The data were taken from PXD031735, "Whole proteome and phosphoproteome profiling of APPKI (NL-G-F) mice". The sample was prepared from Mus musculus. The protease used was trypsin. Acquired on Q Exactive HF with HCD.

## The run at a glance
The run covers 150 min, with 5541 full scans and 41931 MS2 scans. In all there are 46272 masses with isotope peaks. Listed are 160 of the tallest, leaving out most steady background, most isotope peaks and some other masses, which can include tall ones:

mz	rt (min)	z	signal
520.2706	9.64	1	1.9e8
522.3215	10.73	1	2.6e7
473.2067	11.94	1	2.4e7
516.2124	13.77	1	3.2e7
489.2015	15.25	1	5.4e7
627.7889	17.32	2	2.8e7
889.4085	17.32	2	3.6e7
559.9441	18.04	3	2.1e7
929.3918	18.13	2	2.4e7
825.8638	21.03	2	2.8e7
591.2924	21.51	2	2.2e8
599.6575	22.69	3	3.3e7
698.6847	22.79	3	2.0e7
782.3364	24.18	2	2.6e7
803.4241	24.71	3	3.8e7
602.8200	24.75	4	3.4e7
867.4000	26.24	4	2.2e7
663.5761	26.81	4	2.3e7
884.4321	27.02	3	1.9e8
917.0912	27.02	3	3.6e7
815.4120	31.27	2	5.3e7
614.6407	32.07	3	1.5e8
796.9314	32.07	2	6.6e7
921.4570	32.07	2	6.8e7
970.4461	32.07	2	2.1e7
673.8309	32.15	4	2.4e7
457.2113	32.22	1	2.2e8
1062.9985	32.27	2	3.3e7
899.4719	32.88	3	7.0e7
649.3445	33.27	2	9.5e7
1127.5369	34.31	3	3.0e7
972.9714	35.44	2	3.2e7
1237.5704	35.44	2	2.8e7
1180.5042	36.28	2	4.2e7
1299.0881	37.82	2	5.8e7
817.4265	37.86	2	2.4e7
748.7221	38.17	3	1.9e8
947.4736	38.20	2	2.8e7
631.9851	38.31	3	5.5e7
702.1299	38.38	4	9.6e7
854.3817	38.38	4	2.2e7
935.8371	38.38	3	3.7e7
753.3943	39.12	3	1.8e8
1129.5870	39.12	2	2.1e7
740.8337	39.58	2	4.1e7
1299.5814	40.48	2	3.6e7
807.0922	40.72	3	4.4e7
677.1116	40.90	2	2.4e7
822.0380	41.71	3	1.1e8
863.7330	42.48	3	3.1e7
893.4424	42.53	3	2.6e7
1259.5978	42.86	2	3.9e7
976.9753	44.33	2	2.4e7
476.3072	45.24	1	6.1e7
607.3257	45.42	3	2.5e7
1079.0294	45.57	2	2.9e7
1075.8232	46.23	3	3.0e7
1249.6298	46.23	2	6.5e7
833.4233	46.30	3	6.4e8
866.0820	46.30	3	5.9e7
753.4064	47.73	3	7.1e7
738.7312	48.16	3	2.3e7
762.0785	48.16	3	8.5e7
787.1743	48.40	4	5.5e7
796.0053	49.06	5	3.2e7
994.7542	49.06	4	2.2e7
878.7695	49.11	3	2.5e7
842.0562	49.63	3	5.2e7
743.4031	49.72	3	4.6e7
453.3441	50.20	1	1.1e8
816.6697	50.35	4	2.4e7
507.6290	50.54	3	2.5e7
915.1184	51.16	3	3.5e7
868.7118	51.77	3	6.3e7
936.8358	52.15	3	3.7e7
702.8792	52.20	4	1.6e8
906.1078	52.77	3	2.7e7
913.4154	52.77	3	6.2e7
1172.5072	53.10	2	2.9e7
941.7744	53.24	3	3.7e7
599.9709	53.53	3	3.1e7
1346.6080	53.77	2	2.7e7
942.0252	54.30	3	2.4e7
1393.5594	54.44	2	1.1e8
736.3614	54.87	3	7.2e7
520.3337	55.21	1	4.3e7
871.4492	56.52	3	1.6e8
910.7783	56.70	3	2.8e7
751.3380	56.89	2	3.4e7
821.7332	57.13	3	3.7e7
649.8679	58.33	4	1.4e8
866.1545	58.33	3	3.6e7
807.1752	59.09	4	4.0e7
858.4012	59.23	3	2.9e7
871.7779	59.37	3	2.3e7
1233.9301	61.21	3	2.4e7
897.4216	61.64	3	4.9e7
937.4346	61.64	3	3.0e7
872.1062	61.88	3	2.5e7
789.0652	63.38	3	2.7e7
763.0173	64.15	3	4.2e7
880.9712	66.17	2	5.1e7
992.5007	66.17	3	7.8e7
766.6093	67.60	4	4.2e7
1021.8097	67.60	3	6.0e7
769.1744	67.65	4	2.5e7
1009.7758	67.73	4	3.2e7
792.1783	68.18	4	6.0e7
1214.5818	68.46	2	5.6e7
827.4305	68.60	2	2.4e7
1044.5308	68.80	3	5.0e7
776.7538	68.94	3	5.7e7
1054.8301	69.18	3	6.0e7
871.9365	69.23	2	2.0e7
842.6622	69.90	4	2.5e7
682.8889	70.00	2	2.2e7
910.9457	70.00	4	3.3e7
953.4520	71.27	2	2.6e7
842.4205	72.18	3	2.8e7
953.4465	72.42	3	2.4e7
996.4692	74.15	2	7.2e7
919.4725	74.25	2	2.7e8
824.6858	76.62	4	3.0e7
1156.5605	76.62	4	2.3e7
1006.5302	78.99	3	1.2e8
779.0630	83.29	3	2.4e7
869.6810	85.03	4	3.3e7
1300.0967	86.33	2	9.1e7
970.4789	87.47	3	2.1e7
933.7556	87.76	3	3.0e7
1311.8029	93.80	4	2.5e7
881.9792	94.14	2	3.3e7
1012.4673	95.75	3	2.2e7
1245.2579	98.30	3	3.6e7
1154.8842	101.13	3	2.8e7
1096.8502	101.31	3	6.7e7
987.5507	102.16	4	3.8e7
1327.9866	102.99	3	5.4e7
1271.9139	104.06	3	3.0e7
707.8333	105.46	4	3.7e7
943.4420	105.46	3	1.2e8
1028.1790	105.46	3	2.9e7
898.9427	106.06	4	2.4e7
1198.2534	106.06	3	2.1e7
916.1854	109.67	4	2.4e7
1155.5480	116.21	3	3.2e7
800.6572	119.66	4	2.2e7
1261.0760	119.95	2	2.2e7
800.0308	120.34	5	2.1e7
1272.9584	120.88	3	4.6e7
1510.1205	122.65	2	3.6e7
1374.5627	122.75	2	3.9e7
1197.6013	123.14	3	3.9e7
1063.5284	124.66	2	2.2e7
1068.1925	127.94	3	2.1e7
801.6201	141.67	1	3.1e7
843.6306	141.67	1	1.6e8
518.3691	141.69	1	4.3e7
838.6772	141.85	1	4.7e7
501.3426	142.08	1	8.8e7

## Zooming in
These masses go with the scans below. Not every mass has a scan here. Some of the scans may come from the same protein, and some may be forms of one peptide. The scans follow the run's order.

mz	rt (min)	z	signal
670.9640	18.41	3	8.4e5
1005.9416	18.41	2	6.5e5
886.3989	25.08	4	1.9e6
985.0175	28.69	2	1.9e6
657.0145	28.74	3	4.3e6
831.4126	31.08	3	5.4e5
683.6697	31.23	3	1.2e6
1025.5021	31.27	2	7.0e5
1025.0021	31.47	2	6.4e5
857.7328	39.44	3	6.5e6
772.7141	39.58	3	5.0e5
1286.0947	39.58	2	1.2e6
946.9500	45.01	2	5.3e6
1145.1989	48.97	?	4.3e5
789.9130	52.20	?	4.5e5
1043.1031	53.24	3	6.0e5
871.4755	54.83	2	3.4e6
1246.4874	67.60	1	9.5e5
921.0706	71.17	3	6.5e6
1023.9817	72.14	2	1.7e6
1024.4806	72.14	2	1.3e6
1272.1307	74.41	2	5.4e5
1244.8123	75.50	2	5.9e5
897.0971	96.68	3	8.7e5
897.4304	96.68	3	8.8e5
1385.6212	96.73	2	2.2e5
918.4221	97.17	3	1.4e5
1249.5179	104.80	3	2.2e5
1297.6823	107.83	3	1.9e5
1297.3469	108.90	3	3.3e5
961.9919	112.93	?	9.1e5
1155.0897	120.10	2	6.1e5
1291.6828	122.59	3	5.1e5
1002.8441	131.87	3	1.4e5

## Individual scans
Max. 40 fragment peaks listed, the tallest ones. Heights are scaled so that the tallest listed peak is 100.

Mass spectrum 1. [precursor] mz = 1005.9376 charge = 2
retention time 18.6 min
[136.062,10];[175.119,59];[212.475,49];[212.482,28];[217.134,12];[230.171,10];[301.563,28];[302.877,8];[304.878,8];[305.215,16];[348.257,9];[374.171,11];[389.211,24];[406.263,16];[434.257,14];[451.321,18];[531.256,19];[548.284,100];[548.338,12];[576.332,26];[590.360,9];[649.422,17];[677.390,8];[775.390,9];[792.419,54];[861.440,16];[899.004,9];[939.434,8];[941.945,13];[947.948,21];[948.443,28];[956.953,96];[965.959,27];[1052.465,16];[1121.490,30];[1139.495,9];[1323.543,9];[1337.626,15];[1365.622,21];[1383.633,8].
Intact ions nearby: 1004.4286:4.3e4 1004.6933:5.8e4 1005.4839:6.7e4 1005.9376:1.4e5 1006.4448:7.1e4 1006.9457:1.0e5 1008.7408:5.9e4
Sequence: (+304.21)-ERSDS(+79.97)GGSSSEPFER
ID confidence: high
Lower-ranked matches: none in contention
Ion assignments: y1 = 175.119; intact tag = 305.215; int. EPF = 374.171; a1 = 406.263; b1 = 434.257; y4-NH3 = 531.256; y4 = 548.284; b2 = 590.360; b3 = 677.390; b4-NH3 = 775.390; b4 = 792.419; b5-H3PO4 = 861.440; parent-H3PO4^2 = 956.953; y10 = 1052.465; y11-H3PO4 = 1121.490; y13-H3PO4 = 1323.543; b11-H3PO4 = 1365.622

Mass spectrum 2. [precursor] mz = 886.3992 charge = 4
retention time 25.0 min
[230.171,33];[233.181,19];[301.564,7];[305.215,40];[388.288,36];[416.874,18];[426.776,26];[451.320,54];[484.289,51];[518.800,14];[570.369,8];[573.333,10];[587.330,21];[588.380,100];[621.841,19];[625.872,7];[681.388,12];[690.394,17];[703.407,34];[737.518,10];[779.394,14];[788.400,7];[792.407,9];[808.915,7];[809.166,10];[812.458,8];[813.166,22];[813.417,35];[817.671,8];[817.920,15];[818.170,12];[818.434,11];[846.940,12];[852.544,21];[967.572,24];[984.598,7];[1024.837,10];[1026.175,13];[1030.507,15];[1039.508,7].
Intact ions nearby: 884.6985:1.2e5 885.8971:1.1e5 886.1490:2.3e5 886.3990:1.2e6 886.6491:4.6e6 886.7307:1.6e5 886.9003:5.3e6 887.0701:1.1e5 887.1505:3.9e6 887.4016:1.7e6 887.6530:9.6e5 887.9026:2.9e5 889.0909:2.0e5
Sequence: unknown

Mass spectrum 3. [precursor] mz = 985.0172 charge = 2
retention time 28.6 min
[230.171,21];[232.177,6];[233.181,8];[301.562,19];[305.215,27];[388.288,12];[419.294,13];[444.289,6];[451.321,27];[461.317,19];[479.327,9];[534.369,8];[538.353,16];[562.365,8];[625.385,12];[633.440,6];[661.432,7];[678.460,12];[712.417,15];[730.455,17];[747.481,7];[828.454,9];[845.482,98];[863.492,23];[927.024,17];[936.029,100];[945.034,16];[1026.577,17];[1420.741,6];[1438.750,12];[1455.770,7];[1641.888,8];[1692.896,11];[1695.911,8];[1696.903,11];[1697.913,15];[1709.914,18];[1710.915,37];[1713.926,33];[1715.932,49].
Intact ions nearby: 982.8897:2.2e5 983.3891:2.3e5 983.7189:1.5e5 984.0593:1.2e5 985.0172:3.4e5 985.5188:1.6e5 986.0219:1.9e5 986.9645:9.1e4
Sequence: (+304.21)-RTVS(+79.97)DNSLSSSK(+304.21)
ID confidence: high
Lower-ranked matches: (+304.21)-RTVSDNS(+79.97)LSSSK(+304.21), very low
These differ only in where the modification sits.
Ion assignments for the leading candidate: intact tag = 305.215; y1 = 451.321; b1 = 461.317; a2 = 534.369; y2 = 538.353; b2 = 562.365; y3 = 625.385; a3 = 633.440; b3 = 661.432; y4 = 712.417; b4-H3PO4 = 730.455; b5-H3PO4 = 845.482; parent-H3PO4^2 = 936.029; y7 = 1026.577; b11-H3PO4 = 1420.741

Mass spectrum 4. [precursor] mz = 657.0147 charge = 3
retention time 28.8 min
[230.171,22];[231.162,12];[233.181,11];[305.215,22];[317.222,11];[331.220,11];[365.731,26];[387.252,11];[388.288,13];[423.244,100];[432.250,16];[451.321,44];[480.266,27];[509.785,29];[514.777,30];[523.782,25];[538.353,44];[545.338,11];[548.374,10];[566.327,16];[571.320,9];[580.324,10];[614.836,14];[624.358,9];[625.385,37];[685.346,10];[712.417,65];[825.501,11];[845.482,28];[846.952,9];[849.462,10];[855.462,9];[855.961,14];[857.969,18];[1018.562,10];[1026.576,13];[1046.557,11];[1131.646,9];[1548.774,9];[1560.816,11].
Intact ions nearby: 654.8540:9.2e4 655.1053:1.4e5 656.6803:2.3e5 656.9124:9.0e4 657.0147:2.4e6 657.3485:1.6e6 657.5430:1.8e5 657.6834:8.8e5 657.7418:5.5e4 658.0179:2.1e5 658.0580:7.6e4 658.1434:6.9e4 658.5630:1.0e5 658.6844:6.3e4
Same neutral mass as scan 3, at another charge and at about the same time. The peaks in common include that scan's y1, y2, y3, y4 and y7.
Sequence: (+304.21)-RTVS(+79.97)DNSLSSSK(+304.21)
ID confidence: very high
Lower-ranked matches: none in contention
Ion assignments: b1^2 = 231.162; intact tag = 305.215; b3^2 = 331.220; b4-H3PO4^2 = 365.731; b5-H3PO4^2 = 423.244; y1 = 451.321; b6-H3PO4^2 = 480.266; b7-H3PO4^2 = 523.782; y2 = 538.353; b2-NH3 = 545.338; b8-H3PO4^2 = 580.324; parent-H3PO4^3 = 624.358; y3 = 625.385; y4 = 712.417; y5 = 825.501; b5-H3PO4 = 845.482; y7 = 1026.576; b7-H3PO4 = 1046.557

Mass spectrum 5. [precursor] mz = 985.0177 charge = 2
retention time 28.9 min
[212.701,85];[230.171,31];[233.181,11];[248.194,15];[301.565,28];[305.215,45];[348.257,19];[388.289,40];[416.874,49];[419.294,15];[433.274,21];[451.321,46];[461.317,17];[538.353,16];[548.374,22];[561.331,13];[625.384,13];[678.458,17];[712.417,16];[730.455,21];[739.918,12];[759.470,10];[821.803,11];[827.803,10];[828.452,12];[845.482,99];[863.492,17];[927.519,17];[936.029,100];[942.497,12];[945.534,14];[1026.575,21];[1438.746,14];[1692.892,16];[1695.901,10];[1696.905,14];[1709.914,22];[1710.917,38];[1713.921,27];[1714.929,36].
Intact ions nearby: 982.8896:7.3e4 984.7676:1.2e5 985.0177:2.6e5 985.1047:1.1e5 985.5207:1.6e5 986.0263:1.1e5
Same precursor as scan 3 and at about the same time. The peaks in common include scan 3's b1, y1, y2, y3, y4 and y7.
Sequence: (+304.21)-RTVS(+79.97)DNSLSSSK(+304.21)
ID confidence: moderate
Lower-ranked matches: (+304.21)-RT(+79.97)VSDNSLSSSK(+304.21), very low; (+304.21)-RTVSDNS(+79.97)LSSSK(+304.21), very low
These differ only in where the modification sits.
Ion assignments for the leading candidate: intact tag = 305.215; y1 = 451.321; b1 = 461.317; y2 = 538.353; y3 = 625.384; y4 = 712.417; b4-H3PO4 = 730.455; b5-H3PO4 = 845.482; parent-H3PO4^2 = 936.029; y7 = 1026.575

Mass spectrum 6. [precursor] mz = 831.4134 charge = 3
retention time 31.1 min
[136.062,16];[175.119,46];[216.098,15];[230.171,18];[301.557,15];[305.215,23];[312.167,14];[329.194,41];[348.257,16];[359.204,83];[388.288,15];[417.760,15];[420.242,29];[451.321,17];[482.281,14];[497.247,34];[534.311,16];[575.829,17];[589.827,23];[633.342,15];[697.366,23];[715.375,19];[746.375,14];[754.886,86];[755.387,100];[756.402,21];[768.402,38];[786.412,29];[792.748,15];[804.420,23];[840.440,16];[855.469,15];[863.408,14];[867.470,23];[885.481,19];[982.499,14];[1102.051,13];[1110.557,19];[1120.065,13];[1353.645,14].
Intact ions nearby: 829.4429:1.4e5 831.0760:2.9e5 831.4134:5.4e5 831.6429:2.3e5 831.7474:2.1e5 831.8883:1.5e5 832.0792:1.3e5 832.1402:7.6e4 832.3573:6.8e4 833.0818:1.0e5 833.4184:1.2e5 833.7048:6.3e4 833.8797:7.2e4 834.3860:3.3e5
Sequence: (+304.21)-RQSSVTSQSQDVASLSS(+79.97)PSR isolated at M+1
ID confidence: moderate
Lower-ranked matches: (+304.21)-RQSSVTSQSQDVASLS(+79.97)SPSR isolated at M+1, very low; (+304.21)-RQSSVTSQSQDVAS(+79.97)LSSPSR isolated at M+1, very low
These differ only in where the modification sits.
Ion assignments for the leading candidate: y1 = 175.119; intact tag = 305.215; y3 = 359.204; b6^2 = 482.281; b8^2 = 589.827; b9^2 = 633.342; b10^2 = 697.366; y7-H3PO4 = 715.375; b11-NH3^2 = 746.375; b11^2 = 754.886; b11^2 isotope = 755.387; y8-H3PO4 = 786.412; b12^2 = 804.420; y9-H3PO4 = 885.481

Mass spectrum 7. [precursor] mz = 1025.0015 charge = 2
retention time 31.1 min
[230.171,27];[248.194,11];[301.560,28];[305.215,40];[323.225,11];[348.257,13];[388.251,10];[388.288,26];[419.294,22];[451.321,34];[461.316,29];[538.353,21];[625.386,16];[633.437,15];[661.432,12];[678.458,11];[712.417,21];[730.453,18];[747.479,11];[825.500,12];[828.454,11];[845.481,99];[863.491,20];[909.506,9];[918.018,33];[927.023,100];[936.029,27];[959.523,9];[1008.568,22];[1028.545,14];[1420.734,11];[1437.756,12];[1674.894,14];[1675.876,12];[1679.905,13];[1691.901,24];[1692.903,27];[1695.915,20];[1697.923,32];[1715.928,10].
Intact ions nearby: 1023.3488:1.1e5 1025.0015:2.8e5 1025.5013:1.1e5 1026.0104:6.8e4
Against scan 4, this peptide measures about 79.97 Da heavier. Shared peaks include scan 4's y1, y2, y3, y4 and y5.
Sequence: (+304.21)-RTVS(+79.97)DNS(+79.97)LSSSK(+304.21)
ID confidence: very high
Lower-ranked matches: none in contention
Ion assignments: intact tag = 305.215; y1 = 451.321; b1 = 461.316; y2 = 538.353; y3 = 625.386; a3 = 633.437; b3 = 661.432; y4 = 712.417; b4-H3PO4 = 730.453; y5 = 825.500; b5-H3PO4 = 845.481; b6-H3PO4 = 959.523; y7-H3PO4 = 1008.568

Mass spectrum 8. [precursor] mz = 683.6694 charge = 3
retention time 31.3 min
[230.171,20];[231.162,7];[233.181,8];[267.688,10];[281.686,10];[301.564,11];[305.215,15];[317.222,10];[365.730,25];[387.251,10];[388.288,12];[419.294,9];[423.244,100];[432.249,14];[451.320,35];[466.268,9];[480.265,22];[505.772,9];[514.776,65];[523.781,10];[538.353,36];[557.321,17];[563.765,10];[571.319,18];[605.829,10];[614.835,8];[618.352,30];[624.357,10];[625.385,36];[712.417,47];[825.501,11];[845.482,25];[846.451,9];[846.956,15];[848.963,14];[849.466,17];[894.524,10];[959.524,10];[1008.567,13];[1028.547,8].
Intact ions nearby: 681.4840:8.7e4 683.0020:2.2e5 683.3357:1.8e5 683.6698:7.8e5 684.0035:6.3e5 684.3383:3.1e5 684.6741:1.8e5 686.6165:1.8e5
The same neutral mass as scan 7, at another charge and at about the same time. Shared peaks include that scan's y1, y2, y3, y4 and y5.
Sequence: (+304.21)-RTVS(+79.97)DNS(+79.97)LSSSK(+304.21)
ID confidence: high
Lower-ranked matches: (+304.21)-RT(+79.97)VSDNS(+79.97)LSSSK(+304.21), very low
These differ only in where the modification sits.
Ion assignments for the leading candidate: b1^2 = 231.162; b2^2 = 281.686; intact tag = 305.215; b4-H3PO4^2 = 365.730; b5-H3PO4^2 = 423.244; y1 = 451.320; b6-H3PO4^2 = 480.265; y2 = 538.353; b7-H3PO4^2 = 563.765; y3 = 625.385; y4 = 712.417; y5 = 825.501; b5-H3PO4 = 845.482; y6-H3PO4 = 894.524; b6-H3PO4 = 959.524; y7-H3PO4 = 1008.567

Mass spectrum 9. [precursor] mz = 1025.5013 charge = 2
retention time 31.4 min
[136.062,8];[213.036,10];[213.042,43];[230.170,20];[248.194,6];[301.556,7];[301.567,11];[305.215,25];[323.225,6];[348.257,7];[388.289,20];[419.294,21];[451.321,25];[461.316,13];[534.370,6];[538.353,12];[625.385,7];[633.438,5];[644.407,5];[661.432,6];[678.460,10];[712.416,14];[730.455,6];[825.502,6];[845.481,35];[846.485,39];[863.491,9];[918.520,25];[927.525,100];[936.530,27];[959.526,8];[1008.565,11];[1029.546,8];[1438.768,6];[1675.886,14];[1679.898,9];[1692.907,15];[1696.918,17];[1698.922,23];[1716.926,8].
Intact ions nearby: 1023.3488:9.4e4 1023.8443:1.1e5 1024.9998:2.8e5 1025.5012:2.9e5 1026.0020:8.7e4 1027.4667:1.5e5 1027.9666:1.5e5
Sequence: (+304.21)-RTVS(+79.97)DNS(+79.97)LSSSK(+304.21) isolated at M+1
ID confidence: high
Lower-ranked matches: none in contention
Ion assignments: intact tag = 305.215; y1 = 451.321; b1 = 461.316; a2 = 534.370; y2 = 538.353; y3 = 625.385; a3 = 633.438; b3-NH3 = 644.407; b3 = 661.432; y4 = 712.416; b4-H3PO4 = 730.455; y5 = 825.502; b5-H3PO4 = 845.481; b5-H3PO4 isotope = 846.485; b6-H3PO4 = 959.526; y7-H3PO4 = 1008.565

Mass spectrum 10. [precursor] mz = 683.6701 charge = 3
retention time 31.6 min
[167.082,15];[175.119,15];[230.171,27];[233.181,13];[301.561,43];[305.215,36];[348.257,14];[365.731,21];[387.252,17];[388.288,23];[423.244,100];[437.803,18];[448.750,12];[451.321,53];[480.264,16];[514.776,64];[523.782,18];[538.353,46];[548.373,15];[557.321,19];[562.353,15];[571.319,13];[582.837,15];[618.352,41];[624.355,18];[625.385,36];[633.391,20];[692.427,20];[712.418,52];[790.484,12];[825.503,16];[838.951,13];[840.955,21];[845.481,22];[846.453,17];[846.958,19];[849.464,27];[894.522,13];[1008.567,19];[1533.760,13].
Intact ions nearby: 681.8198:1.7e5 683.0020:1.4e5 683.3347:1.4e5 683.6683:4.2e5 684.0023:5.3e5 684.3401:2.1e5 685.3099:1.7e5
The same neutral mass as scan 7, at another charge. The peaks in common include scan 7's y1, y2, y3, y4 and y5.
Sequence: (+304.21)-RTVS(+79.97)DNS(+79.97)LSSSK(+304.21)
ID confidence: high
Lower-ranked matches: (+304.21)-RT(+79.97)VSDNS(+79.97)LSSSK(+304.21), very low
These differ only in where the modification sits.
Ion assignments for the leading candidate: intact tag = 305.215; b4-H3PO4^2 = 365.731; b5-H3PO4^2 = 423.244; y1 = 451.321; b6-H3PO4^2 = 480.264; y2 = 538.353; y3 = 625.385; y4 = 712.418; y5 = 825.503; b5-H3PO4 = 845.481; y6-H3PO4 = 894.522; y7-H3PO4 = 1008.567

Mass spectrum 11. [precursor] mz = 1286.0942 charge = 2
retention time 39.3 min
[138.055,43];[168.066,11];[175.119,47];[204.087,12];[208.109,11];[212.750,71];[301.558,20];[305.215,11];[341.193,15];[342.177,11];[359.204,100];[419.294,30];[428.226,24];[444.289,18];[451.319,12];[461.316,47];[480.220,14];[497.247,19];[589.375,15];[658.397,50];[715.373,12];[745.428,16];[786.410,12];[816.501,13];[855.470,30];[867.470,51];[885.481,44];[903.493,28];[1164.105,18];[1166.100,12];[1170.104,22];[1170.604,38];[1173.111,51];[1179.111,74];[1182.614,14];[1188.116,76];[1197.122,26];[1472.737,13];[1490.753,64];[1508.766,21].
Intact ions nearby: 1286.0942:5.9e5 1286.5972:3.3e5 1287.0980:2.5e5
Sequence: (+304.21)-RQSS(+79.97)VTSQSQDVASLSS(+79.97)PSR
ID confidence: very low
Lower-ranked matches: (+304.21)-RQS(+79.97)SVTSQSQDVASLSS(+79.97)PSR, very low; (+304.21)-RQSSVTS(+79.97)QSQDVASLSS(+79.97)PSR, very low; (+304.21)-RQSSVT(+79.97)SQSQDVASLSS(+79.97)PSR, very low
These differ only in where the modification sits.
Ion assignments for the leading candidate: y1 = 175.119; intact tag = 305.215; y3-H2O = 341.193; y3-NH3 = 342.177; y3 = 359.204; y4-H3PO4 = 428.226; b1 = 461.316; b2 = 589.375; b3-H2O = 658.397; y7-H3PO4 = 715.373; b4-H3PO4 = 745.428; y8-H3PO4 = 786.410; y9-H3PO4 = 885.481; b11-H3PO4 = 1490.753

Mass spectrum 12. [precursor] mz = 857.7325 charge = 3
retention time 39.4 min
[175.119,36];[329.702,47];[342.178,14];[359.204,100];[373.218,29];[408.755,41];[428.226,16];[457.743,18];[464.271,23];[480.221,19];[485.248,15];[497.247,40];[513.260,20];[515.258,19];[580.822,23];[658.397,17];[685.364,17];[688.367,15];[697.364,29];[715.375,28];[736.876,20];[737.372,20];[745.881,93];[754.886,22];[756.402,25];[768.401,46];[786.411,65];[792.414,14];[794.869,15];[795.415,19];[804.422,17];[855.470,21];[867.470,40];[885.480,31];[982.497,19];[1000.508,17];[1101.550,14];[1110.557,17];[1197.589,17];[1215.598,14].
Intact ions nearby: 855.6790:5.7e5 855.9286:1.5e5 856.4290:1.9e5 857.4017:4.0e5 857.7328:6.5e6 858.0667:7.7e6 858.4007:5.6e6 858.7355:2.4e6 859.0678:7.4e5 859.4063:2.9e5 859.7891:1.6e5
Sequence: (+304.21)-RQS(+79.97)SVTSQSQDVASLSS(+79.97)PSR
ID confidence: high
Lower-ranked matches: none in contention
Ion assignments: y1 = 175.119; b3-H3PO4^2 = 329.702; y3-NH3 = 342.178; y3 = 359.204; b4-H3PO4^2 = 373.218; y4-H3PO4 = 428.226; b6-H2O^2 = 513.260; y5-H3PO4 = 515.258; b8-H3PO4^2 = 580.822; b3-H3PO4 = 658.397; b10-H3PO4^2 = 688.367; y7-H3PO4 = 715.375; b11-H3PO4^2 = 745.881; y8-H3PO4 = 786.411; b11^2 = 794.869; b12-H3PO4^2 = 795.415; y9-H3PO4 = 885.480; y10-H3PO4 = 1000.508; y12-H3PO4 = 1215.598

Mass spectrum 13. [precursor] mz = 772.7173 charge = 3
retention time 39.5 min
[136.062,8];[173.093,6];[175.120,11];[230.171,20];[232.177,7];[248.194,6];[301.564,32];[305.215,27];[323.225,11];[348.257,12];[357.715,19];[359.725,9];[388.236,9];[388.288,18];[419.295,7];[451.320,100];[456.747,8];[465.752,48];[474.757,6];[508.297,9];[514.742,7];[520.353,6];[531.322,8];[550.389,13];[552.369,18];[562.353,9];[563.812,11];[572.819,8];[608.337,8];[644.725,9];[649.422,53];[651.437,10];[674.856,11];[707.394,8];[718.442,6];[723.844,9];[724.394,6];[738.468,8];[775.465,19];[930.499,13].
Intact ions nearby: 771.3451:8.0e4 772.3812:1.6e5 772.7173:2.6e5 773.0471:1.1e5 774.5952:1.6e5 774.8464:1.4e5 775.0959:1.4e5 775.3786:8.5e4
Sequence: (+304.21)-RSPS(+79.97)TDITAEGS(+79.97)PTK(+304.21) isolated at M+1
ID confidence: moderate
Lower-ranked matches: (+304.21)-RS(+79.97)PSTDITAEGS(+79.97)PTK(+304.21) isolated at M+1, very low
These differ only in where the modification sits.
Ion assignments for the leading candidate: int. TA = 173.093; intact tag = 305.215; b4-H3PO4^2 = 357.715; y4-H3PO4^2 = 359.725; y5-H3PO4^2 = 388.236; y1 = 451.320; b6-H3PO4^2 = 465.752; b6^2 = 514.742; a2 = 520.353; b2-NH3 = 531.322; y2 = 552.369; b8-H3PO4^2 = 572.819; b9-H3PO4^2 = 608.337; y3 = 649.422; y4-H3PO4 = 718.442; y5-H3PO4 = 775.465; b6-H3PO4 = 930.499

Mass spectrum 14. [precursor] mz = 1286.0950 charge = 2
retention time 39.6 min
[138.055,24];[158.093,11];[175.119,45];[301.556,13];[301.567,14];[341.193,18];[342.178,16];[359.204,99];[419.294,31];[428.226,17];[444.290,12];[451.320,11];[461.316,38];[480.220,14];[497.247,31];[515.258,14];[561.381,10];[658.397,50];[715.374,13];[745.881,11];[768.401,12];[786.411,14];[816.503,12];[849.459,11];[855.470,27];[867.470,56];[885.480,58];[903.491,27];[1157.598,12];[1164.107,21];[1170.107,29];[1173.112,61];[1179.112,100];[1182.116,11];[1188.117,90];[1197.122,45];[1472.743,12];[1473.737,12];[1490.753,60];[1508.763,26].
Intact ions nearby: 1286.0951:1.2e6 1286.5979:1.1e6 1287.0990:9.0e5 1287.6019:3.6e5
Sequence: (+304.21)-RQS(+79.97)SVTSQSQDVASLSS(+79.97)PSR
ID confidence: very low
Lower-ranked matches: (+304.21)-RQSSVTS(+79.97)QSQDVASLSS(+79.97)PSR, very low; (+304.21)-RQSS(+79.97)VTSQSQDVASLSS(+79.97)PSR, very low; (+304.21)-RQSSVTSQS(+79.97)QDVASLSS(+79.97)PSR, very low
These differ only in where the modification sits.
Ion assignments for the leading candidate: y1-NH3 = 158.093; y1 = 175.119; y3-H2O = 341.193; y3-NH3 = 342.178; y3 = 359.204; y4-H3PO4 = 428.226; b1 = 461.316; y5-H3PO4 = 515.258; a2 = 561.381; b3-H3PO4 = 658.397; y7-H3PO4 = 715.374; b11-H3PO4^2 = 745.881; y8-H3PO4 = 786.411; y9-H3PO4 = 885.480; b11-H3PO4 = 1490.753

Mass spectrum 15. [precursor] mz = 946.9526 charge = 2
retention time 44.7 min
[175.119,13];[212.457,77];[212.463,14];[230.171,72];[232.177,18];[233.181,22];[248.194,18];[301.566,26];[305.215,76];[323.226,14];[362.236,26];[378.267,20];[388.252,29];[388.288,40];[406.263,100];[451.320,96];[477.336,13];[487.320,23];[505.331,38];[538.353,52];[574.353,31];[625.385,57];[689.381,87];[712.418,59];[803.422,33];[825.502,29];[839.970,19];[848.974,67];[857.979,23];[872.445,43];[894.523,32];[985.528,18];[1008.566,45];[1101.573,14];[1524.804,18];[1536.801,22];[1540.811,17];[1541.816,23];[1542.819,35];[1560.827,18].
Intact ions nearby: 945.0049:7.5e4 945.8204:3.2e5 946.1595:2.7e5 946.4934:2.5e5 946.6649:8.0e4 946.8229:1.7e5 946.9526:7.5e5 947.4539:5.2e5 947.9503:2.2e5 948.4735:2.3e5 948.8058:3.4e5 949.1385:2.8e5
Compared with scan 3, the neutral mass is about 76.13 Da lighter. The peaks in common include scan 3's y1, y2, y3 and y4.
Sequence: (+304.21)-TVS(+79.97)DNS(+79.97)LSSSK(+304.21)
ID confidence: very high
Lower-ranked matches: none in contention
Ion assignments: intact tag = 305.215; a1 = 378.267; b1 = 406.263; y1 = 451.320; a2 = 477.336; b2-H2O = 487.320; b2 = 505.331; y2 = 538.353; b3-H3PO4 = 574.353; y3 = 625.385; b4-H3PO4 = 689.381; y4 = 712.418; b5-H3PO4 = 803.422; y5 = 825.502; y6-H3PO4 = 894.523; y7-H3PO4 = 1008.566

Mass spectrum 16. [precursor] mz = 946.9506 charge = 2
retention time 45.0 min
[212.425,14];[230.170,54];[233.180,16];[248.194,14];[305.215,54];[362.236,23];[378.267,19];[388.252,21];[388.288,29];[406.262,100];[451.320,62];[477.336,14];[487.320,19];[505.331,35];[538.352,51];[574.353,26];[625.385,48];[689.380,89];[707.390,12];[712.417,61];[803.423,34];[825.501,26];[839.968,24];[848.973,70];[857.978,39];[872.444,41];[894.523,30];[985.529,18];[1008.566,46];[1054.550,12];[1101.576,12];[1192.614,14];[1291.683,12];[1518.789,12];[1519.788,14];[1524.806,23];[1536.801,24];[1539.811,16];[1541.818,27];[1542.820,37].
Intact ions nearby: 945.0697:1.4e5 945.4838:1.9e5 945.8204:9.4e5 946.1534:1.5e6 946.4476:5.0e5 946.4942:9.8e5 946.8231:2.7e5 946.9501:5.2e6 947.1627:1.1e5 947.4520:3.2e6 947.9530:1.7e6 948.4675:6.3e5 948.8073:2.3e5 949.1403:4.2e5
Same precursor as scan 15 and at about the same time. The peaks in common include that scan's b1, b2, y1, y2, y3, y4 and y5.
Sequence: (+304.21)-TVS(+79.97)DNS(+79.97)LSSSK(+304.21)
ID confidence: very high
Lower-ranked matches: none in contention
Ion assignments: intact tag = 305.215; a1 = 378.267; b1 = 406.262; y1 = 451.320; a2 = 477.336; b2-H2O = 487.320; b2 = 505.331; y2 = 538.352; b3-H3PO4 = 574.353; y3 = 625.385; b4-H3PO4 = 689.380; y4 = 712.417; b5-H3PO4 = 803.423; y5 = 825.501; y6-H3PO4 = 894.523; y7-H3PO4 = 1008.566

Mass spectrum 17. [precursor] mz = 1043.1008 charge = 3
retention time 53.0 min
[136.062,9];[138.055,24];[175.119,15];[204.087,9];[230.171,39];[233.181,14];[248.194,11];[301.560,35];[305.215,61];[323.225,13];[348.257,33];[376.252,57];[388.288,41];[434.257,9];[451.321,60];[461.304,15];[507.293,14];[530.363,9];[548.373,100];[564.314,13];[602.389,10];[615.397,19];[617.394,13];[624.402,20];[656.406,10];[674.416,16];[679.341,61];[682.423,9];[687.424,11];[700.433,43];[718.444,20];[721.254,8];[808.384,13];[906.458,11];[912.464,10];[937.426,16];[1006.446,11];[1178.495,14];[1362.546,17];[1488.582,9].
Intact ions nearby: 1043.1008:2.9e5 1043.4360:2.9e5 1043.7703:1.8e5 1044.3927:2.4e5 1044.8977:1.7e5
Sequence: (+304.21)-AMGDEES(+79.97)GDS(+79.97)DGS(+79.97)PK(+304.21)TS(+79.97)PK(+304.21)
ID confidence: high
Lower-ranked matches: none in contention
Ion assignments: intact tag = 305.215; a1 = 348.257; b1 = 376.252; y1 = 451.321; b2 = 507.293; y2-H2O = 530.363; y2 = 548.373; b3 = 564.314; y3-H3PO4 = 617.394; y6-H3PO4^2 = 624.402; b4 = 679.341; y4-H3PO4 = 718.444; b5 = 808.384; b6 = 937.426; b7-H3PO4 = 1006.446; b9-H3PO4 = 1178.495

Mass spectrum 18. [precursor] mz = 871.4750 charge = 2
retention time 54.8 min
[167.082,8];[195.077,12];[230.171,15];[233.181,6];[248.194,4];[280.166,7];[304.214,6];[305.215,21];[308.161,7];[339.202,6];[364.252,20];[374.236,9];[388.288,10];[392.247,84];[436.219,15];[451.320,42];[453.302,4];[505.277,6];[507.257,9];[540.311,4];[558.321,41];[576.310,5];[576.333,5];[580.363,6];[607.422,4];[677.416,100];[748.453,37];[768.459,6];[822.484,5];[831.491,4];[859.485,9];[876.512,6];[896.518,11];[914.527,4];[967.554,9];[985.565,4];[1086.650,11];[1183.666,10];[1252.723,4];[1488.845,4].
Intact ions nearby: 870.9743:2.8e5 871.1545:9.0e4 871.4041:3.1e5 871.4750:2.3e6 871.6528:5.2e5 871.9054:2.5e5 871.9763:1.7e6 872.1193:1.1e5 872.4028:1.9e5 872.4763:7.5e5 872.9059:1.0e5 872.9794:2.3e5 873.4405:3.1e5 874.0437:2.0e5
Sequence: (+304.21)-SPS(+79.97)PLQAPEK(+304.21)
ID confidence: very high
Lower-ranked matches: none in contention
Ion assignments: intact tag = 305.215; int. PLQ = 339.202; a1 = 364.252; b1 = 392.247; y1 = 451.320; b3-H3PO4 = 558.321; y2 = 580.363; y3 = 677.416; y4 = 748.453; b5-H3PO4 = 768.459; parent-H3PO4^2 = 822.484; y5-NH3 = 859.485; y5 = 876.512; b6-H3PO4 = 896.518; b7-H3PO4 = 967.554; y7 = 1086.650; y9-H3PO4 = 1252.723

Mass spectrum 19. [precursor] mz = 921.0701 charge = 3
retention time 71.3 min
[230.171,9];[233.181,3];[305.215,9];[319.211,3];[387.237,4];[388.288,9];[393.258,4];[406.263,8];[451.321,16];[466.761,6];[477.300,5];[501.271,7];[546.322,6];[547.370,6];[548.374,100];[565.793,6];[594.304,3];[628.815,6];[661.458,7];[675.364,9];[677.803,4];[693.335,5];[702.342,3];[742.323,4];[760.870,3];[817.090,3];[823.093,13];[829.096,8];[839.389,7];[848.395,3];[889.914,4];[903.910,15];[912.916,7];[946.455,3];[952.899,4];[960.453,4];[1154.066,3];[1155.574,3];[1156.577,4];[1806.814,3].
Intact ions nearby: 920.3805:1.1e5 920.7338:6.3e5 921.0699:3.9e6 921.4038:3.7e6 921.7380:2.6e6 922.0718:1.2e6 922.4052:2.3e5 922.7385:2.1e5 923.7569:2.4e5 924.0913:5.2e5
Sequence: (+304.21)-TAS(+79.97)ETRSEGS(+79.97)EY(+79.97)EEIPK(+304.21)
ID confidence: very low
Lower-ranked matches: (+304.21)-TAS(+79.97)ETRS(+79.97)EGS(+79.97)EYEEIPK(+304.21), very low; (+304.21)-TAS(+79.97)ETRS(+79.97)EGSEY(+79.97)EEIPK(+304.21), very low
These differ only in where the modification sits.
Ion assignments for the leading candidate: intact tag = 305.215; y4-NH3^2 = 387.237; b1 = 406.263; y1 = 451.321; b6-H3PO4^2 = 466.761; b2 = 477.300; b3-H3PO4 = 546.322; y2 = 548.374; y3 = 661.458; b4-H3PO4 = 675.364

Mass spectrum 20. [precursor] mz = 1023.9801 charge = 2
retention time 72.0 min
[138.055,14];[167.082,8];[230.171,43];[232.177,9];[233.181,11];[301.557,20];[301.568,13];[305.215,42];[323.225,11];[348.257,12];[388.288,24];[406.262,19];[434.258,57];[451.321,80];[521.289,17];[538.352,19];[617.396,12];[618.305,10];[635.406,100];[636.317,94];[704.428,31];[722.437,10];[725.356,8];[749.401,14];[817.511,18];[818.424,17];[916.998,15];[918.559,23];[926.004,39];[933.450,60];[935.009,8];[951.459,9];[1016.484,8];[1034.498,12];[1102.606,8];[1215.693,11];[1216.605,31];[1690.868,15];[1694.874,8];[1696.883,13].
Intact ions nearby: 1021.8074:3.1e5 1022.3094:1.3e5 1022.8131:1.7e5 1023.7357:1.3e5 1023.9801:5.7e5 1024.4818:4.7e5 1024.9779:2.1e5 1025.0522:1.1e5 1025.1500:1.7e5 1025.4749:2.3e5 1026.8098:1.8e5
Sequence: (+304.21)-ESDLS(+79.97)DTLS(+79.97)PSK(+304.21)
ID confidence: high
Lower-ranked matches: (+304.21)-ESDLSDT(+79.97)LS(+79.97)PSK(+304.21), very low
These differ only in where the modification sits.
Ion assignments for the leading candidate: intact tag = 305.215; a1 = 406.262; b1 = 434.258; y1 = 451.321; b2 = 521.289; y2 = 538.352; y3-H2O = 617.396; b3-H2O = 618.305; y3 = 635.406; b3 = 636.317; y4-H3PO4 = 704.428; b4 = 749.401; y5-H3PO4 = 817.511; b5-H3PO4 = 818.424; y6-H3PO4 = 918.559; b6-H3PO4 = 933.450; b7-H3PO4 = 1034.498

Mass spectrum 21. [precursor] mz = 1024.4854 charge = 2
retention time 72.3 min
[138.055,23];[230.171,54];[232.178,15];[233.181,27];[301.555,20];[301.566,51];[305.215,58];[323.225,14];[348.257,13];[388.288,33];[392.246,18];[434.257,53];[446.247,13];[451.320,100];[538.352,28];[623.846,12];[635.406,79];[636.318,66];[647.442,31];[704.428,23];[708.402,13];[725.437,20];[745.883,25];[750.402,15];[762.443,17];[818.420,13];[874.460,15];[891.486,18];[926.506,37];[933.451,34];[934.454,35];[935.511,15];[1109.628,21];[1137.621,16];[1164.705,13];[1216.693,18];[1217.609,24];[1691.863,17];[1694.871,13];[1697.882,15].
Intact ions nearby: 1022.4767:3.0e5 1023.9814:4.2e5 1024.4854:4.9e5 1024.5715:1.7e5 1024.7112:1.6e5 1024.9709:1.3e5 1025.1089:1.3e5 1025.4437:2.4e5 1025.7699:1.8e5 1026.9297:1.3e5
Sequence: (+304.21)-ESDLS(+79.97)DTLS(+79.97)PSK(+304.21) isolated at M+1
ID confidence: moderate
Lower-ranked matches: (+304.21)-ESDLSDT(+79.97)LS(+79.97)PSK(+304.21) isolated at M+1, very low
These differ only in where the modification sits.
Ion assignments for the leading candidate: intact tag = 305.215; b1 = 434.257; y1 = 451.320; y2 = 538.352; y3 = 635.406; b3 = 636.318; y4-H3PO4 = 704.428; b5-H3PO4 = 818.420; b6-H3PO4 = 933.451; b6-H3PO4 isotope = 934.454

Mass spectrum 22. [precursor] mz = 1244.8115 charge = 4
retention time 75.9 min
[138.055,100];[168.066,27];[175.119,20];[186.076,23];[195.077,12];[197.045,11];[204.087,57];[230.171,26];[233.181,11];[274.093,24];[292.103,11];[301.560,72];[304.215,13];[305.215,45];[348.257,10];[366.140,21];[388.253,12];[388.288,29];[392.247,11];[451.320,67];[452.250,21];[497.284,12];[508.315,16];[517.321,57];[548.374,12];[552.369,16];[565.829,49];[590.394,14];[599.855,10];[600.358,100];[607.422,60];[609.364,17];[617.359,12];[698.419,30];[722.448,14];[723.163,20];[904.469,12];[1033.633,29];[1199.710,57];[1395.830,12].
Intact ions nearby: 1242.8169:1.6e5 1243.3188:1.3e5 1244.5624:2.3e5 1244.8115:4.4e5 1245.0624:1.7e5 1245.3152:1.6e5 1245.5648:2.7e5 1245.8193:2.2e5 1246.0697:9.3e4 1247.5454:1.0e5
Sequence: no confident match

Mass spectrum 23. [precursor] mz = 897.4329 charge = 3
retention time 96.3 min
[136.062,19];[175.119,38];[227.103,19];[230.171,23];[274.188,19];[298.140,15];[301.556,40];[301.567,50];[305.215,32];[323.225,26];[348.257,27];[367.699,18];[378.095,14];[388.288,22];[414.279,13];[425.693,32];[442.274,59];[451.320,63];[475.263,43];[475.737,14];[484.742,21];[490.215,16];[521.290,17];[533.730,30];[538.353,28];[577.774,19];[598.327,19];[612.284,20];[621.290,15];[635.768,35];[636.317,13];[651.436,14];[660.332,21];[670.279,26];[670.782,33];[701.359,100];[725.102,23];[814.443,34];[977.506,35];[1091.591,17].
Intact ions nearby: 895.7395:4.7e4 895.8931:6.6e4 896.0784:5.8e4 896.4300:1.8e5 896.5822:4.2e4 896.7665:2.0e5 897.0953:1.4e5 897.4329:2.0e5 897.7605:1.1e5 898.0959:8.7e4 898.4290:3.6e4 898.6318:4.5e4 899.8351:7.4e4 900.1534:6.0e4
Sequence: (+304.21)-HSS(+79.97)ATESADSIEIYIPEAQTR isolated at M+1
ID confidence: very low
Lower-ranked matches: (+304.21)-HSSAT(+79.97)ESADSIEIYIPEAQTR isolated at M+1, very low; (+304.21)-HS(+79.97)SATESADSIEIYIPEAQTR isolated at M+1, very low; (+304.21)-HSSATES(+79.97)ADSIEIYIPEAQTR isolated at M+1, very low
These differ only in where the modification sits.
Ion assignments for the leading candidate: y1 = 175.119; int. PE = 227.103; int. PEA = 298.140; intact tag = 305.215; a1 = 414.279; b5-H2O^2 = 425.693; b1 = 442.274; y4 = 475.263; b6-H2O^2 = 490.215; b7-H2O^2 = 533.730; b3-H3PO4 = 598.327; b9^2 = 635.768; b10-H2O^2 = 670.279; b10-H2O^2 isotope = 670.782; y6 = 701.359; y7 = 814.443; y8 = 977.506

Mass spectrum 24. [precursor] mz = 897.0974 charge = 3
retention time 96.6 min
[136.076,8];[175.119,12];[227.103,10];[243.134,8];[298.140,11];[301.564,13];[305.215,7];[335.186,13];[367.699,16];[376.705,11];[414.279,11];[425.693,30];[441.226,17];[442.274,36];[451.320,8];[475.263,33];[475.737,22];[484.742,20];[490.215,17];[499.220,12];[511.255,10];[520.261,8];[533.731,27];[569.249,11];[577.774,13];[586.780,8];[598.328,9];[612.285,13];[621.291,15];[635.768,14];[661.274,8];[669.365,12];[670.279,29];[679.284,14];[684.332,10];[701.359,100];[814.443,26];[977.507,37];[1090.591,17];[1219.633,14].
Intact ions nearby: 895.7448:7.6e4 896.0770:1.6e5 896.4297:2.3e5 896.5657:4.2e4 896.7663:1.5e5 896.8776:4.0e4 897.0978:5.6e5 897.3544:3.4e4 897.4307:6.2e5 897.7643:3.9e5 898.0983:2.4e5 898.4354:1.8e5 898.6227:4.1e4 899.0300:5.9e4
Sequence: (+304.21)-HSS(+79.97)ATESADSIEIYIPEAQTR
ID confidence: moderate
Lower-ranked matches: (+304.21)-HS(+79.97)SATESADSIEIYIPEAQTR, very low
These differ only in where the modification sits.
Ion assignments for the leading candidate: Y immonium = 136.076; y1 = 175.119; int. PE = 227.103; int. IE = 243.134; int. PEA = 298.140; intact tag = 305.215; b4-H3PO4^2 = 335.186; a1 = 414.279; b5-H2O^2 = 425.693; b1 = 442.274; y4 = 475.263; b6-H2O^2 = 490.215; b6^2 = 499.220; b7-H2O^2 = 533.731; b8-H2O^2 = 569.249; b9-H3PO4^2 = 586.780; b3-H3PO4 = 598.328; b9^2 = 635.768; b4-H3PO4 = 669.365; b10-H2O^2 = 670.279; b10^2 = 679.284; y6-NH3 = 684.332; y6 = 701.359; y7 = 814.443; y8 = 977.507; y9 = 1090.591; y10 = 1219.633

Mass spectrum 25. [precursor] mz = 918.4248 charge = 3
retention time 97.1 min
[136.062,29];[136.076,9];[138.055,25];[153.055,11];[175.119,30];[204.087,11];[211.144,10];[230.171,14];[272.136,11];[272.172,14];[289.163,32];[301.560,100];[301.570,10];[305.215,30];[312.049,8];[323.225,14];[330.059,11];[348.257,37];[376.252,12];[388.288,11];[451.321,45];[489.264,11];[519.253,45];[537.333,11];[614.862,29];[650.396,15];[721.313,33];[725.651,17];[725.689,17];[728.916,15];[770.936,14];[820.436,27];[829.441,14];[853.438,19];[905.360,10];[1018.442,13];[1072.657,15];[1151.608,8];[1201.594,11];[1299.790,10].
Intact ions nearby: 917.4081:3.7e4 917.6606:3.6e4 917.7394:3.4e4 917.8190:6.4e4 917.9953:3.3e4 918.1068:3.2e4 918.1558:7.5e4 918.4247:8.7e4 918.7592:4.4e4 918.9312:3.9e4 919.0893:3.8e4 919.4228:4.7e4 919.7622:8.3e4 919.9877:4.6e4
Sequence: (+304.21)-WRPSIGVQVET(+79.97)IS(+79.97)DSDTENR
ID confidence: moderate
Lower-ranked matches: (+304.21)-WRPS(+79.97)IGVQVETIS(+79.97)DSDTENR, very low
These differ only in where the modification sits.
Ion assignments for the leading candidate: y1 = 175.119; y2-NH3 = 272.136; y2 = 289.163; intact tag = 305.215; y4 = 519.253; b8^2 = 614.862; y6 = 721.313; b10^2 = 728.916; y15^2 = 905.360; y9-H3PO4 = 1018.442

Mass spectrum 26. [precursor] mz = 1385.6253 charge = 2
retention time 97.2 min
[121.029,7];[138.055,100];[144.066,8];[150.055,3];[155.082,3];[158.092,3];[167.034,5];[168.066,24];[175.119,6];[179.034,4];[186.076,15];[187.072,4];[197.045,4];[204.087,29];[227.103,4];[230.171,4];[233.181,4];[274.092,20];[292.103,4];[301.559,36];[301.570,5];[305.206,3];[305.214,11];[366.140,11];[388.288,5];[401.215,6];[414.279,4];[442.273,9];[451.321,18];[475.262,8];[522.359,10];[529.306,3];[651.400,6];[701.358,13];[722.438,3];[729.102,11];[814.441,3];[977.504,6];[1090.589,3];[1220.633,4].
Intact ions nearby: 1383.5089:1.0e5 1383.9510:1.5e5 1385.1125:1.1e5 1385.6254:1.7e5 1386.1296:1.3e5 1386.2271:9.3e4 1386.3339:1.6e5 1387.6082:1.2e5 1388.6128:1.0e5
Sequence: (+304.21)-HSS(+79.97)ATESADS(+79.97)IEIYIPEAQTR isolated at M+1
ID confidence: very low
Lower-ranked matches: (+304.21)-HSS(+79.97)ATES(+79.97)ADSIEIYIPEAQTR isolated at M+1, very low; (+304.21)-HSSATES(+79.97)ADS(+79.97)IEIYIPEAQTR isolated at M+1, very low; (+304.21)-HSS(+79.97)AT(+79.97)ESADSIEIYIPEAQTR isolated at M+1, very low
These differ only in where the modification sits.
Ion assignments for the leading candidate: y1-NH3 = 158.092; y1 = 175.119; intact tag = 305.214; a1 = 414.279; b1 = 442.273; y4 = 475.262; b2 = 529.306; y6 = 701.358; y7 = 814.441; y8 = 977.504; y9 = 1090.589

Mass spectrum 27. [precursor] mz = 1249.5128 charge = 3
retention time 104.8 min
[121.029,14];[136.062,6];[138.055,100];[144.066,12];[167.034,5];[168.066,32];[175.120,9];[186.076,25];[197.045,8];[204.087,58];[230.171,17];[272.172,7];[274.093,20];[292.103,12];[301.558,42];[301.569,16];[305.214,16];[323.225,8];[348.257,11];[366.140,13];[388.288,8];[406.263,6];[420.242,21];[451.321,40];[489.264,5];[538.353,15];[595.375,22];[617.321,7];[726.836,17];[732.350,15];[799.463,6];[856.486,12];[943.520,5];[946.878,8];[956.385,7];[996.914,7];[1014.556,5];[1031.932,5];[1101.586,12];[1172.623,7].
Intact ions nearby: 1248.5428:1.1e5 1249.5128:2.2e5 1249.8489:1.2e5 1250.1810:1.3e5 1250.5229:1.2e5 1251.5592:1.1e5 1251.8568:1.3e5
Sequence: (+304.21)-DS(+79.97)QDTS(+79.97)AEQSDHDDEVAS(+79.97)LASASGGFGSK(+304.21)
ID confidence: very low
Lower-ranked matches: (+304.21)-DS(+79.97)QDTSAEQS(+79.97)DHDDEVAS(+79.97)LASASGGFGSK(+304.21), very low; (+304.21)-DS(+79.97)QDT(+79.97)SAEQSDHDDEVAS(+79.97)LASASGGFGSK(+304.21), very low; (+304.21)-DS(+79.97)QDTS(+79.97)AEQS(+79.97)DHDDEVASLASASGGFGSK(+304.21), very low
These differ only in where the modification sits.
Ion assignments for the leading candidate: intact tag = 305.214; b1 = 420.242; y1 = 451.321; b2-H3PO4 = 489.264; y2 = 538.353; y3 = 595.375; b3-H3PO4 = 617.321; b4-H3PO4 = 732.350; y5 = 799.463; y6 = 856.486; y7 = 943.520; y8 = 1014.556; y9 = 1101.586; y10 = 1172.623

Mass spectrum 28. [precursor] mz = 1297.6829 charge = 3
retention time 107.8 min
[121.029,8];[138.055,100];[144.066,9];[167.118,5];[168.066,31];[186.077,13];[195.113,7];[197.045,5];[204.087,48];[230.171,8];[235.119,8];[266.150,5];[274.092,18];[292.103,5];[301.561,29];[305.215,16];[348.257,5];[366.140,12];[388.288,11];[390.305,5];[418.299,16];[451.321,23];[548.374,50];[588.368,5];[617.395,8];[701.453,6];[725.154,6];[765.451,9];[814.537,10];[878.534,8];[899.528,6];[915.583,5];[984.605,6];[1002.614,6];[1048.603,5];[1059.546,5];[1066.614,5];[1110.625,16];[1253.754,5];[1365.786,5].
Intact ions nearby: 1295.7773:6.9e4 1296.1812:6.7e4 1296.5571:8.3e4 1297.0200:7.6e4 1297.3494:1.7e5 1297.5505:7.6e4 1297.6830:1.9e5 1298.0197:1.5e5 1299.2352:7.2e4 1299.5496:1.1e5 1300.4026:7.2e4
Sequence: (+304.21)-LM(+15.99)SLLTSPHQPPPPPPASASPSAVPNGPQS(+79.97)PK(+304.21) isolated at M+2
ID confidence: high
Lower-ranked matches: none in contention
Ion assignments: int. PPA = 266.150; intact tag = 305.215; a1 = 390.305; b1 = 418.299; y1 = 451.321; y2 = 548.374; b3-CH4SO = 588.368; y3-H3PO4 = 617.395; b4-CH4SO = 701.453; b4 = 765.451; b5-CH4SO = 814.537; b5 = 878.534; y6-H3PO4 = 899.528; b6-CH4SO = 915.583; b7-CH4SO = 1002.614; b7-H2O = 1048.603; b7 = 1066.614; y8-H3PO4 = 1110.625

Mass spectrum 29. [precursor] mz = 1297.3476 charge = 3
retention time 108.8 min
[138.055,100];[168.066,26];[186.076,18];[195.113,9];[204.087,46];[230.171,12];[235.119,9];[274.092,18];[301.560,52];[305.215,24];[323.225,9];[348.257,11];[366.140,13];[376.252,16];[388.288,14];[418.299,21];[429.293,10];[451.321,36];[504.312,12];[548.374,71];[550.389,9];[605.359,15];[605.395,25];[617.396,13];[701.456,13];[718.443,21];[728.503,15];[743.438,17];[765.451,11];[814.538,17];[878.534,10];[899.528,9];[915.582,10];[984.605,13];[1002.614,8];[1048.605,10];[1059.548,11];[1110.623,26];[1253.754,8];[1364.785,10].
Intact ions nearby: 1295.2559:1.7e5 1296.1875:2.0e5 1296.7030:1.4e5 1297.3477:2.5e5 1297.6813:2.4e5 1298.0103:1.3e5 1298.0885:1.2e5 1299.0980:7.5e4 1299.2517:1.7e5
Sequence: (+304.21)-LM(+15.99)SLLTSPHQPPPPPPASASPSAVPNGPQS(+79.97)PK(+304.21) isolated at M+1
ID confidence: high
Lower-ranked matches: none in contention
Ion assignments: intact tag = 305.215; b1 = 418.299; y1 = 451.321; y2 = 548.374; y3-H3PO4 = 617.396; b4-CH4SO = 701.456; b4 = 765.451; b5-CH4SO = 814.538; b5 = 878.534; y6-H3PO4 = 899.528; b6-CH4SO = 915.582; b7-CH4SO = 1002.614; b7-H2O = 1048.605; y8-H3PO4 = 1110.623; b10-CH4SO = 1364.785

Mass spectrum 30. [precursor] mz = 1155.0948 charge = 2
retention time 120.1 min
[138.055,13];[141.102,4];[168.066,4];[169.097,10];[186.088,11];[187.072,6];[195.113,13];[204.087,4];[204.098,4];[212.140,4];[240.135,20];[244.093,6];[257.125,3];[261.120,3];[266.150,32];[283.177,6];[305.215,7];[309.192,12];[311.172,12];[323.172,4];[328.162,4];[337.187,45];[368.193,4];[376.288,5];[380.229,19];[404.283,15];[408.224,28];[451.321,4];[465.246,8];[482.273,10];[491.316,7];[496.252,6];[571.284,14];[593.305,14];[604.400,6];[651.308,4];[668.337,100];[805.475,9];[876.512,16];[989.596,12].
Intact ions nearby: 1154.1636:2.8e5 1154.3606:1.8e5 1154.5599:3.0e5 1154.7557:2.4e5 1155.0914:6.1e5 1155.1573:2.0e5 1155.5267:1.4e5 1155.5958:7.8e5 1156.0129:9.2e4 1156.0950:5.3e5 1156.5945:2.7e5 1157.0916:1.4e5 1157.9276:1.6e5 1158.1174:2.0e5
Sequence: (+304.21)-VSLSNALSS(+79.97)PTSLPPAAAGQG
ID confidence: moderate
Lower-ranked matches: (+304.21)-VSLSNALSSPTS(+79.97)LPPAAAGQG, very low; (+304.21)-VSLSNALS(+79.97)SPTSLPPAAAGQG, very low; (+304.21)-VSLSNALSSPT(+79.97)SLPPAAAGQG, very low
These differ only in where the modification sits.
Ion assignments for the leading candidate: int. PA-CO = 141.102; int. PA = 169.097; y2-H2O = 186.088; y2-NH3 = 187.072; int. PP = 195.113; y2 = 204.098; int. PAA = 240.135; y3-NH3 = 244.093; int. AGQ = 257.125; y3 = 261.120; int. PPA = 266.150; intact tag = 305.215; int. PAAA = 311.172; int. AAGQ = 328.162; int. PPAA = 337.187; int. PAAAG = 368.193; a1 = 376.288; b1 = 404.283; int. PPAAA = 408.224; int. PPAAAG = 465.246; b2 = 491.316; int. PAAAGQ = 496.252; y7 = 571.284; b3 = 604.400; y8-NH3 = 651.308; y8 = 668.337; b5 = 805.475; b6 = 876.512; b7 = 989.596

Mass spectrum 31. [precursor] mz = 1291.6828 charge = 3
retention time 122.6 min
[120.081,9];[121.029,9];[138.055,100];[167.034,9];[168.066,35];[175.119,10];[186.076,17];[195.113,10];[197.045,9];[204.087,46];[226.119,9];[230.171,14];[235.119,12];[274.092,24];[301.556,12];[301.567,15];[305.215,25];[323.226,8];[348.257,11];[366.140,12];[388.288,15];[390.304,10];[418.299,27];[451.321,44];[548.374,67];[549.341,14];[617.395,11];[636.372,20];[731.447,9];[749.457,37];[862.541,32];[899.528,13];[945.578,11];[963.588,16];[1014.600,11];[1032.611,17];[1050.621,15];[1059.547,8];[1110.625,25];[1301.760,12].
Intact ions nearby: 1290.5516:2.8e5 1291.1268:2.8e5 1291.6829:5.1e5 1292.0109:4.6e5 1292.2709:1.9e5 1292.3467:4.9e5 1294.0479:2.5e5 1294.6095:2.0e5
Sequence: (+304.21)-LMSLLTSPHQPPPPPPASASPSAVPNGPQS(+79.97)PK(+304.21)
ID confidence: high
Lower-ranked matches: none in contention
Ion assignments: int. PP = 195.113; int. QP = 226.119; int. PH = 235.119; intact tag = 305.215; a1 = 390.304; b1 = 418.299; y1 = 451.321; y2 = 548.374; b2 = 549.341; y3-H3PO4 = 617.395; b3 = 636.372; b4-H2O = 731.447; b4 = 749.457; b5 = 862.541; y6-H3PO4 = 899.528; b6-H2O = 945.578; b6 = 963.588; b7-H2O = 1032.611; b7 = 1050.621; y8-H3PO4 = 1110.625

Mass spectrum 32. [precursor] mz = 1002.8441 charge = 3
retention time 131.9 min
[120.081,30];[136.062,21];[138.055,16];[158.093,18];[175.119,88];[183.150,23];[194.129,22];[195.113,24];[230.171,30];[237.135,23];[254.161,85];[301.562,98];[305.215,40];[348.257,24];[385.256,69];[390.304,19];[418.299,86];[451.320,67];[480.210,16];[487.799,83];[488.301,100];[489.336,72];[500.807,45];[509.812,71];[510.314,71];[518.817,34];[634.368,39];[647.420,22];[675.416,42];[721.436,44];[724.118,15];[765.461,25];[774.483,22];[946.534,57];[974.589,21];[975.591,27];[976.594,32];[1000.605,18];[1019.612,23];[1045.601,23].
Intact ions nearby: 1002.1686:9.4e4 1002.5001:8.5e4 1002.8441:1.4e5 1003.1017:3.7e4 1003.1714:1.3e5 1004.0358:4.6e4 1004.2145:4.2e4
Sequence: (+304.21)-LAWVGDVFTTT(+79.97)PTDPRPLTS(+79.97)PLR isolated at M+2
ID confidence: very low
Lower-ranked matches: (+304.21)-LAWVGDVFTTTPT(+79.97)DPRPLTS(+79.97)PLR isolated at M+2, very low; (+304.21)-LAWVGDVFT(+79.97)TTPTDPRPLTS(+79.97)PLR isolated at M+2, very low; (+304.21)-LAWVGDVFTT(+79.97)TPTDPRPLTS(+79.97)PLR isolated at M+2, very low
These differ only in where the modification sits.
Ion assignments for the leading candidate: F immonium = 120.081; y1-NH3 = 158.093; y1 = 175.119; intact tag = 305.215; y3 = 385.256; a1 = 390.304; b1 = 418.299; b2 = 489.336; y9-H3PO4^2 = 509.812; y9-H3PO4^2 isotope = 510.314; a3 = 647.420; b3 = 675.416; y7-H3PO4 = 765.461; b4 = 774.483; b6 = 946.534; b7 = 1045.601

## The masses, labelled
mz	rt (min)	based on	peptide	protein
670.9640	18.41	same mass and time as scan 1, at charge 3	(+304.21)-ERSDS(+79.97)GGSSSEPFER	Prrc2a
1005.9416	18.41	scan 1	(+304.21)-ERSDS(+79.97)GGSSSEPFER	Prrc2a
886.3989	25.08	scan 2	unlabelled	-
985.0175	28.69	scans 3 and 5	(+304.21)-RTVS(+79.97)DNSLSSSK(+304.21) (site uncertain)	Fnbp1
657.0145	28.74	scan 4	(+304.21)-RTVS(+79.97)DNSLSSSK(+304.21)	Fnbp1
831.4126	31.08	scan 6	(+304.21)-RQSSVTSQSQDVASLSS(+79.97)PSR isolated at M+1 (site uncertain)	Atp2b2
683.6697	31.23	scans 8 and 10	(+304.21)-RTVS(+79.97)DNS(+79.97)LSSSK(+304.21) (site uncertain)	Fnbp1
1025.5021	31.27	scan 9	(+304.21)-RTVS(+79.97)DNS(+79.97)LSSSK(+304.21) isolated at M+1	Fnbp1
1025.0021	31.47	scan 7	(+304.21)-RTVS(+79.97)DNS(+79.97)LSSSK(+304.21)	Fnbp1
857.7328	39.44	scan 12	(+304.21)-RQS(+79.97)SVTSQSQDVASLSS(+79.97)PSR	Atp2b2
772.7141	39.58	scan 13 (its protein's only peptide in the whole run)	(+304.21)-RSPS(+79.97)TDITAEGS(+79.97)PTK(+304.21) isolated at M+1 (site uncertain)	Kcnq5 (rests on one peptide)
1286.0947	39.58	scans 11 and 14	(+304.21)-RQS(+79.97)SVTSQSQDVASLSS(+79.97)PSR (only a guess)	Atp2b2, if the peptide is right
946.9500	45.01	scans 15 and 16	(+304.21)-TVS(+79.97)DNS(+79.97)LSSSK(+304.21)	Fnbp1
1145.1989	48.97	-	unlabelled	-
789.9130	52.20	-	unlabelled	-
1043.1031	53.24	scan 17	(+304.21)-AMGDEES(+79.97)GDS(+79.97)DGS(+79.97)PK(+304.21)TS(+79.97)PK(+304.21)	Dlgap3
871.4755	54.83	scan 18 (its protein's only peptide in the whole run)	(+304.21)-SPS(+79.97)PLQAPEK(+304.21)	Efr3b (rests on one peptide)
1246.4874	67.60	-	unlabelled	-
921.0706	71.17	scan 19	(+304.21)-TAS(+79.97)ETRSEGS(+79.97)EY(+79.97)EEIPK(+304.21) (only a guess)	Prrc2a, if the peptide is right
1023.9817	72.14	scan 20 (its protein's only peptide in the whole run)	(+304.21)-ESDLS(+79.97)DTLS(+79.97)PSK(+304.21) (site uncertain)	Slmap (rests on one peptide)
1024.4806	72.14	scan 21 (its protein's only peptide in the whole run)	(+304.21)-ESDLS(+79.97)DTLS(+79.97)PSK(+304.21) isolated at M+1 (site uncertain)	Slmap (rests on one peptide)
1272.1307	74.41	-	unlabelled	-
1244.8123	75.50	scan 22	unlabelled	-
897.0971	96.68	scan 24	(+304.21)-HSS(+79.97)ATESADSIEIYIPEAQTR (site uncertain)	Dlgap3
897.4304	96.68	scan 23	(+304.21)-HSS(+79.97)ATESADSIEIYIPEAQTR isolated at M+1 (site uncertain)	Dlgap3
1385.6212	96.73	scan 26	(+304.21)-HSS(+79.97)ATESADS(+79.97)IEIYIPEAQTR isolated at M+1 (only a guess)	Dlgap3, if the peptide is right
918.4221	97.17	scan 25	(+304.21)-WRPSIGVQVET(+79.97)IS(+79.97)DSDTENR (site uncertain)	Dlgap3
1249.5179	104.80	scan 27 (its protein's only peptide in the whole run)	(+304.21)-DS(+79.97)QDTS(+79.97)AEQSDHDDEVAS(+79.97)LASASGGFGSK(+304.21) (only a guess)	Edc4, if the peptide is right (rests on one peptide)
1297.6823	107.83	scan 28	(+304.21)-LM(+15.99)SLLTSPHQPPPPPPASASPSAVPNGPQS(+79.97)PK(+304.21) isolated at M+2	Fnbp1
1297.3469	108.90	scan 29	(+304.21)-LM(+15.99)SLLTSPHQPPPPPPASASPSAVPNGPQS(+79.97)PK(+304.21) isolated at M+1	Fnbp1
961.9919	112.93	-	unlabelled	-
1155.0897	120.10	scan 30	(+304.21)-VSLSNALSS(+79.97)PTSLPPAAAGQG (site uncertain)	Atp2b2
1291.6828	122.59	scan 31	(+304.21)-LMSLLTSPHQPPPPPPASASPSAVPNGPQS(+79.97)PK(+304.21)	Fnbp1
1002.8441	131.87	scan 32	(+304.21)-LAWVGDVFTTT(+79.97)PTDPRPLTS(+79.97)PLR isolated at M+2 (only a guess)	Prrc2a, if the peptide is right

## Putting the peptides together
- Scans 3, 4, 5, 7, 8, 9, 10, 15, 16, 28, 29 and 31: 3 peptides of Formin-binding protein 1 (Fnbp1, Q80TY0). These scans cover residues 293-304 and 329-360 of its 616 residues.
- Scans 6, 12 and 30: 2 peptides of Calcium-transporting ATPase (Atp2b2, S4R1C4). These scans cover residues 1114-1154 of its 1154 residues. Scans 11 and 14 may belong here too.
- Scans 17, 23, 24 and 25: 3 peptides of Disks large-associated protein 3 (Dlgap3, Q6PFD5). These scans cover residues 398-416, 629-648 and 956-976 of its 977 residues. Scan 26 may belong here too.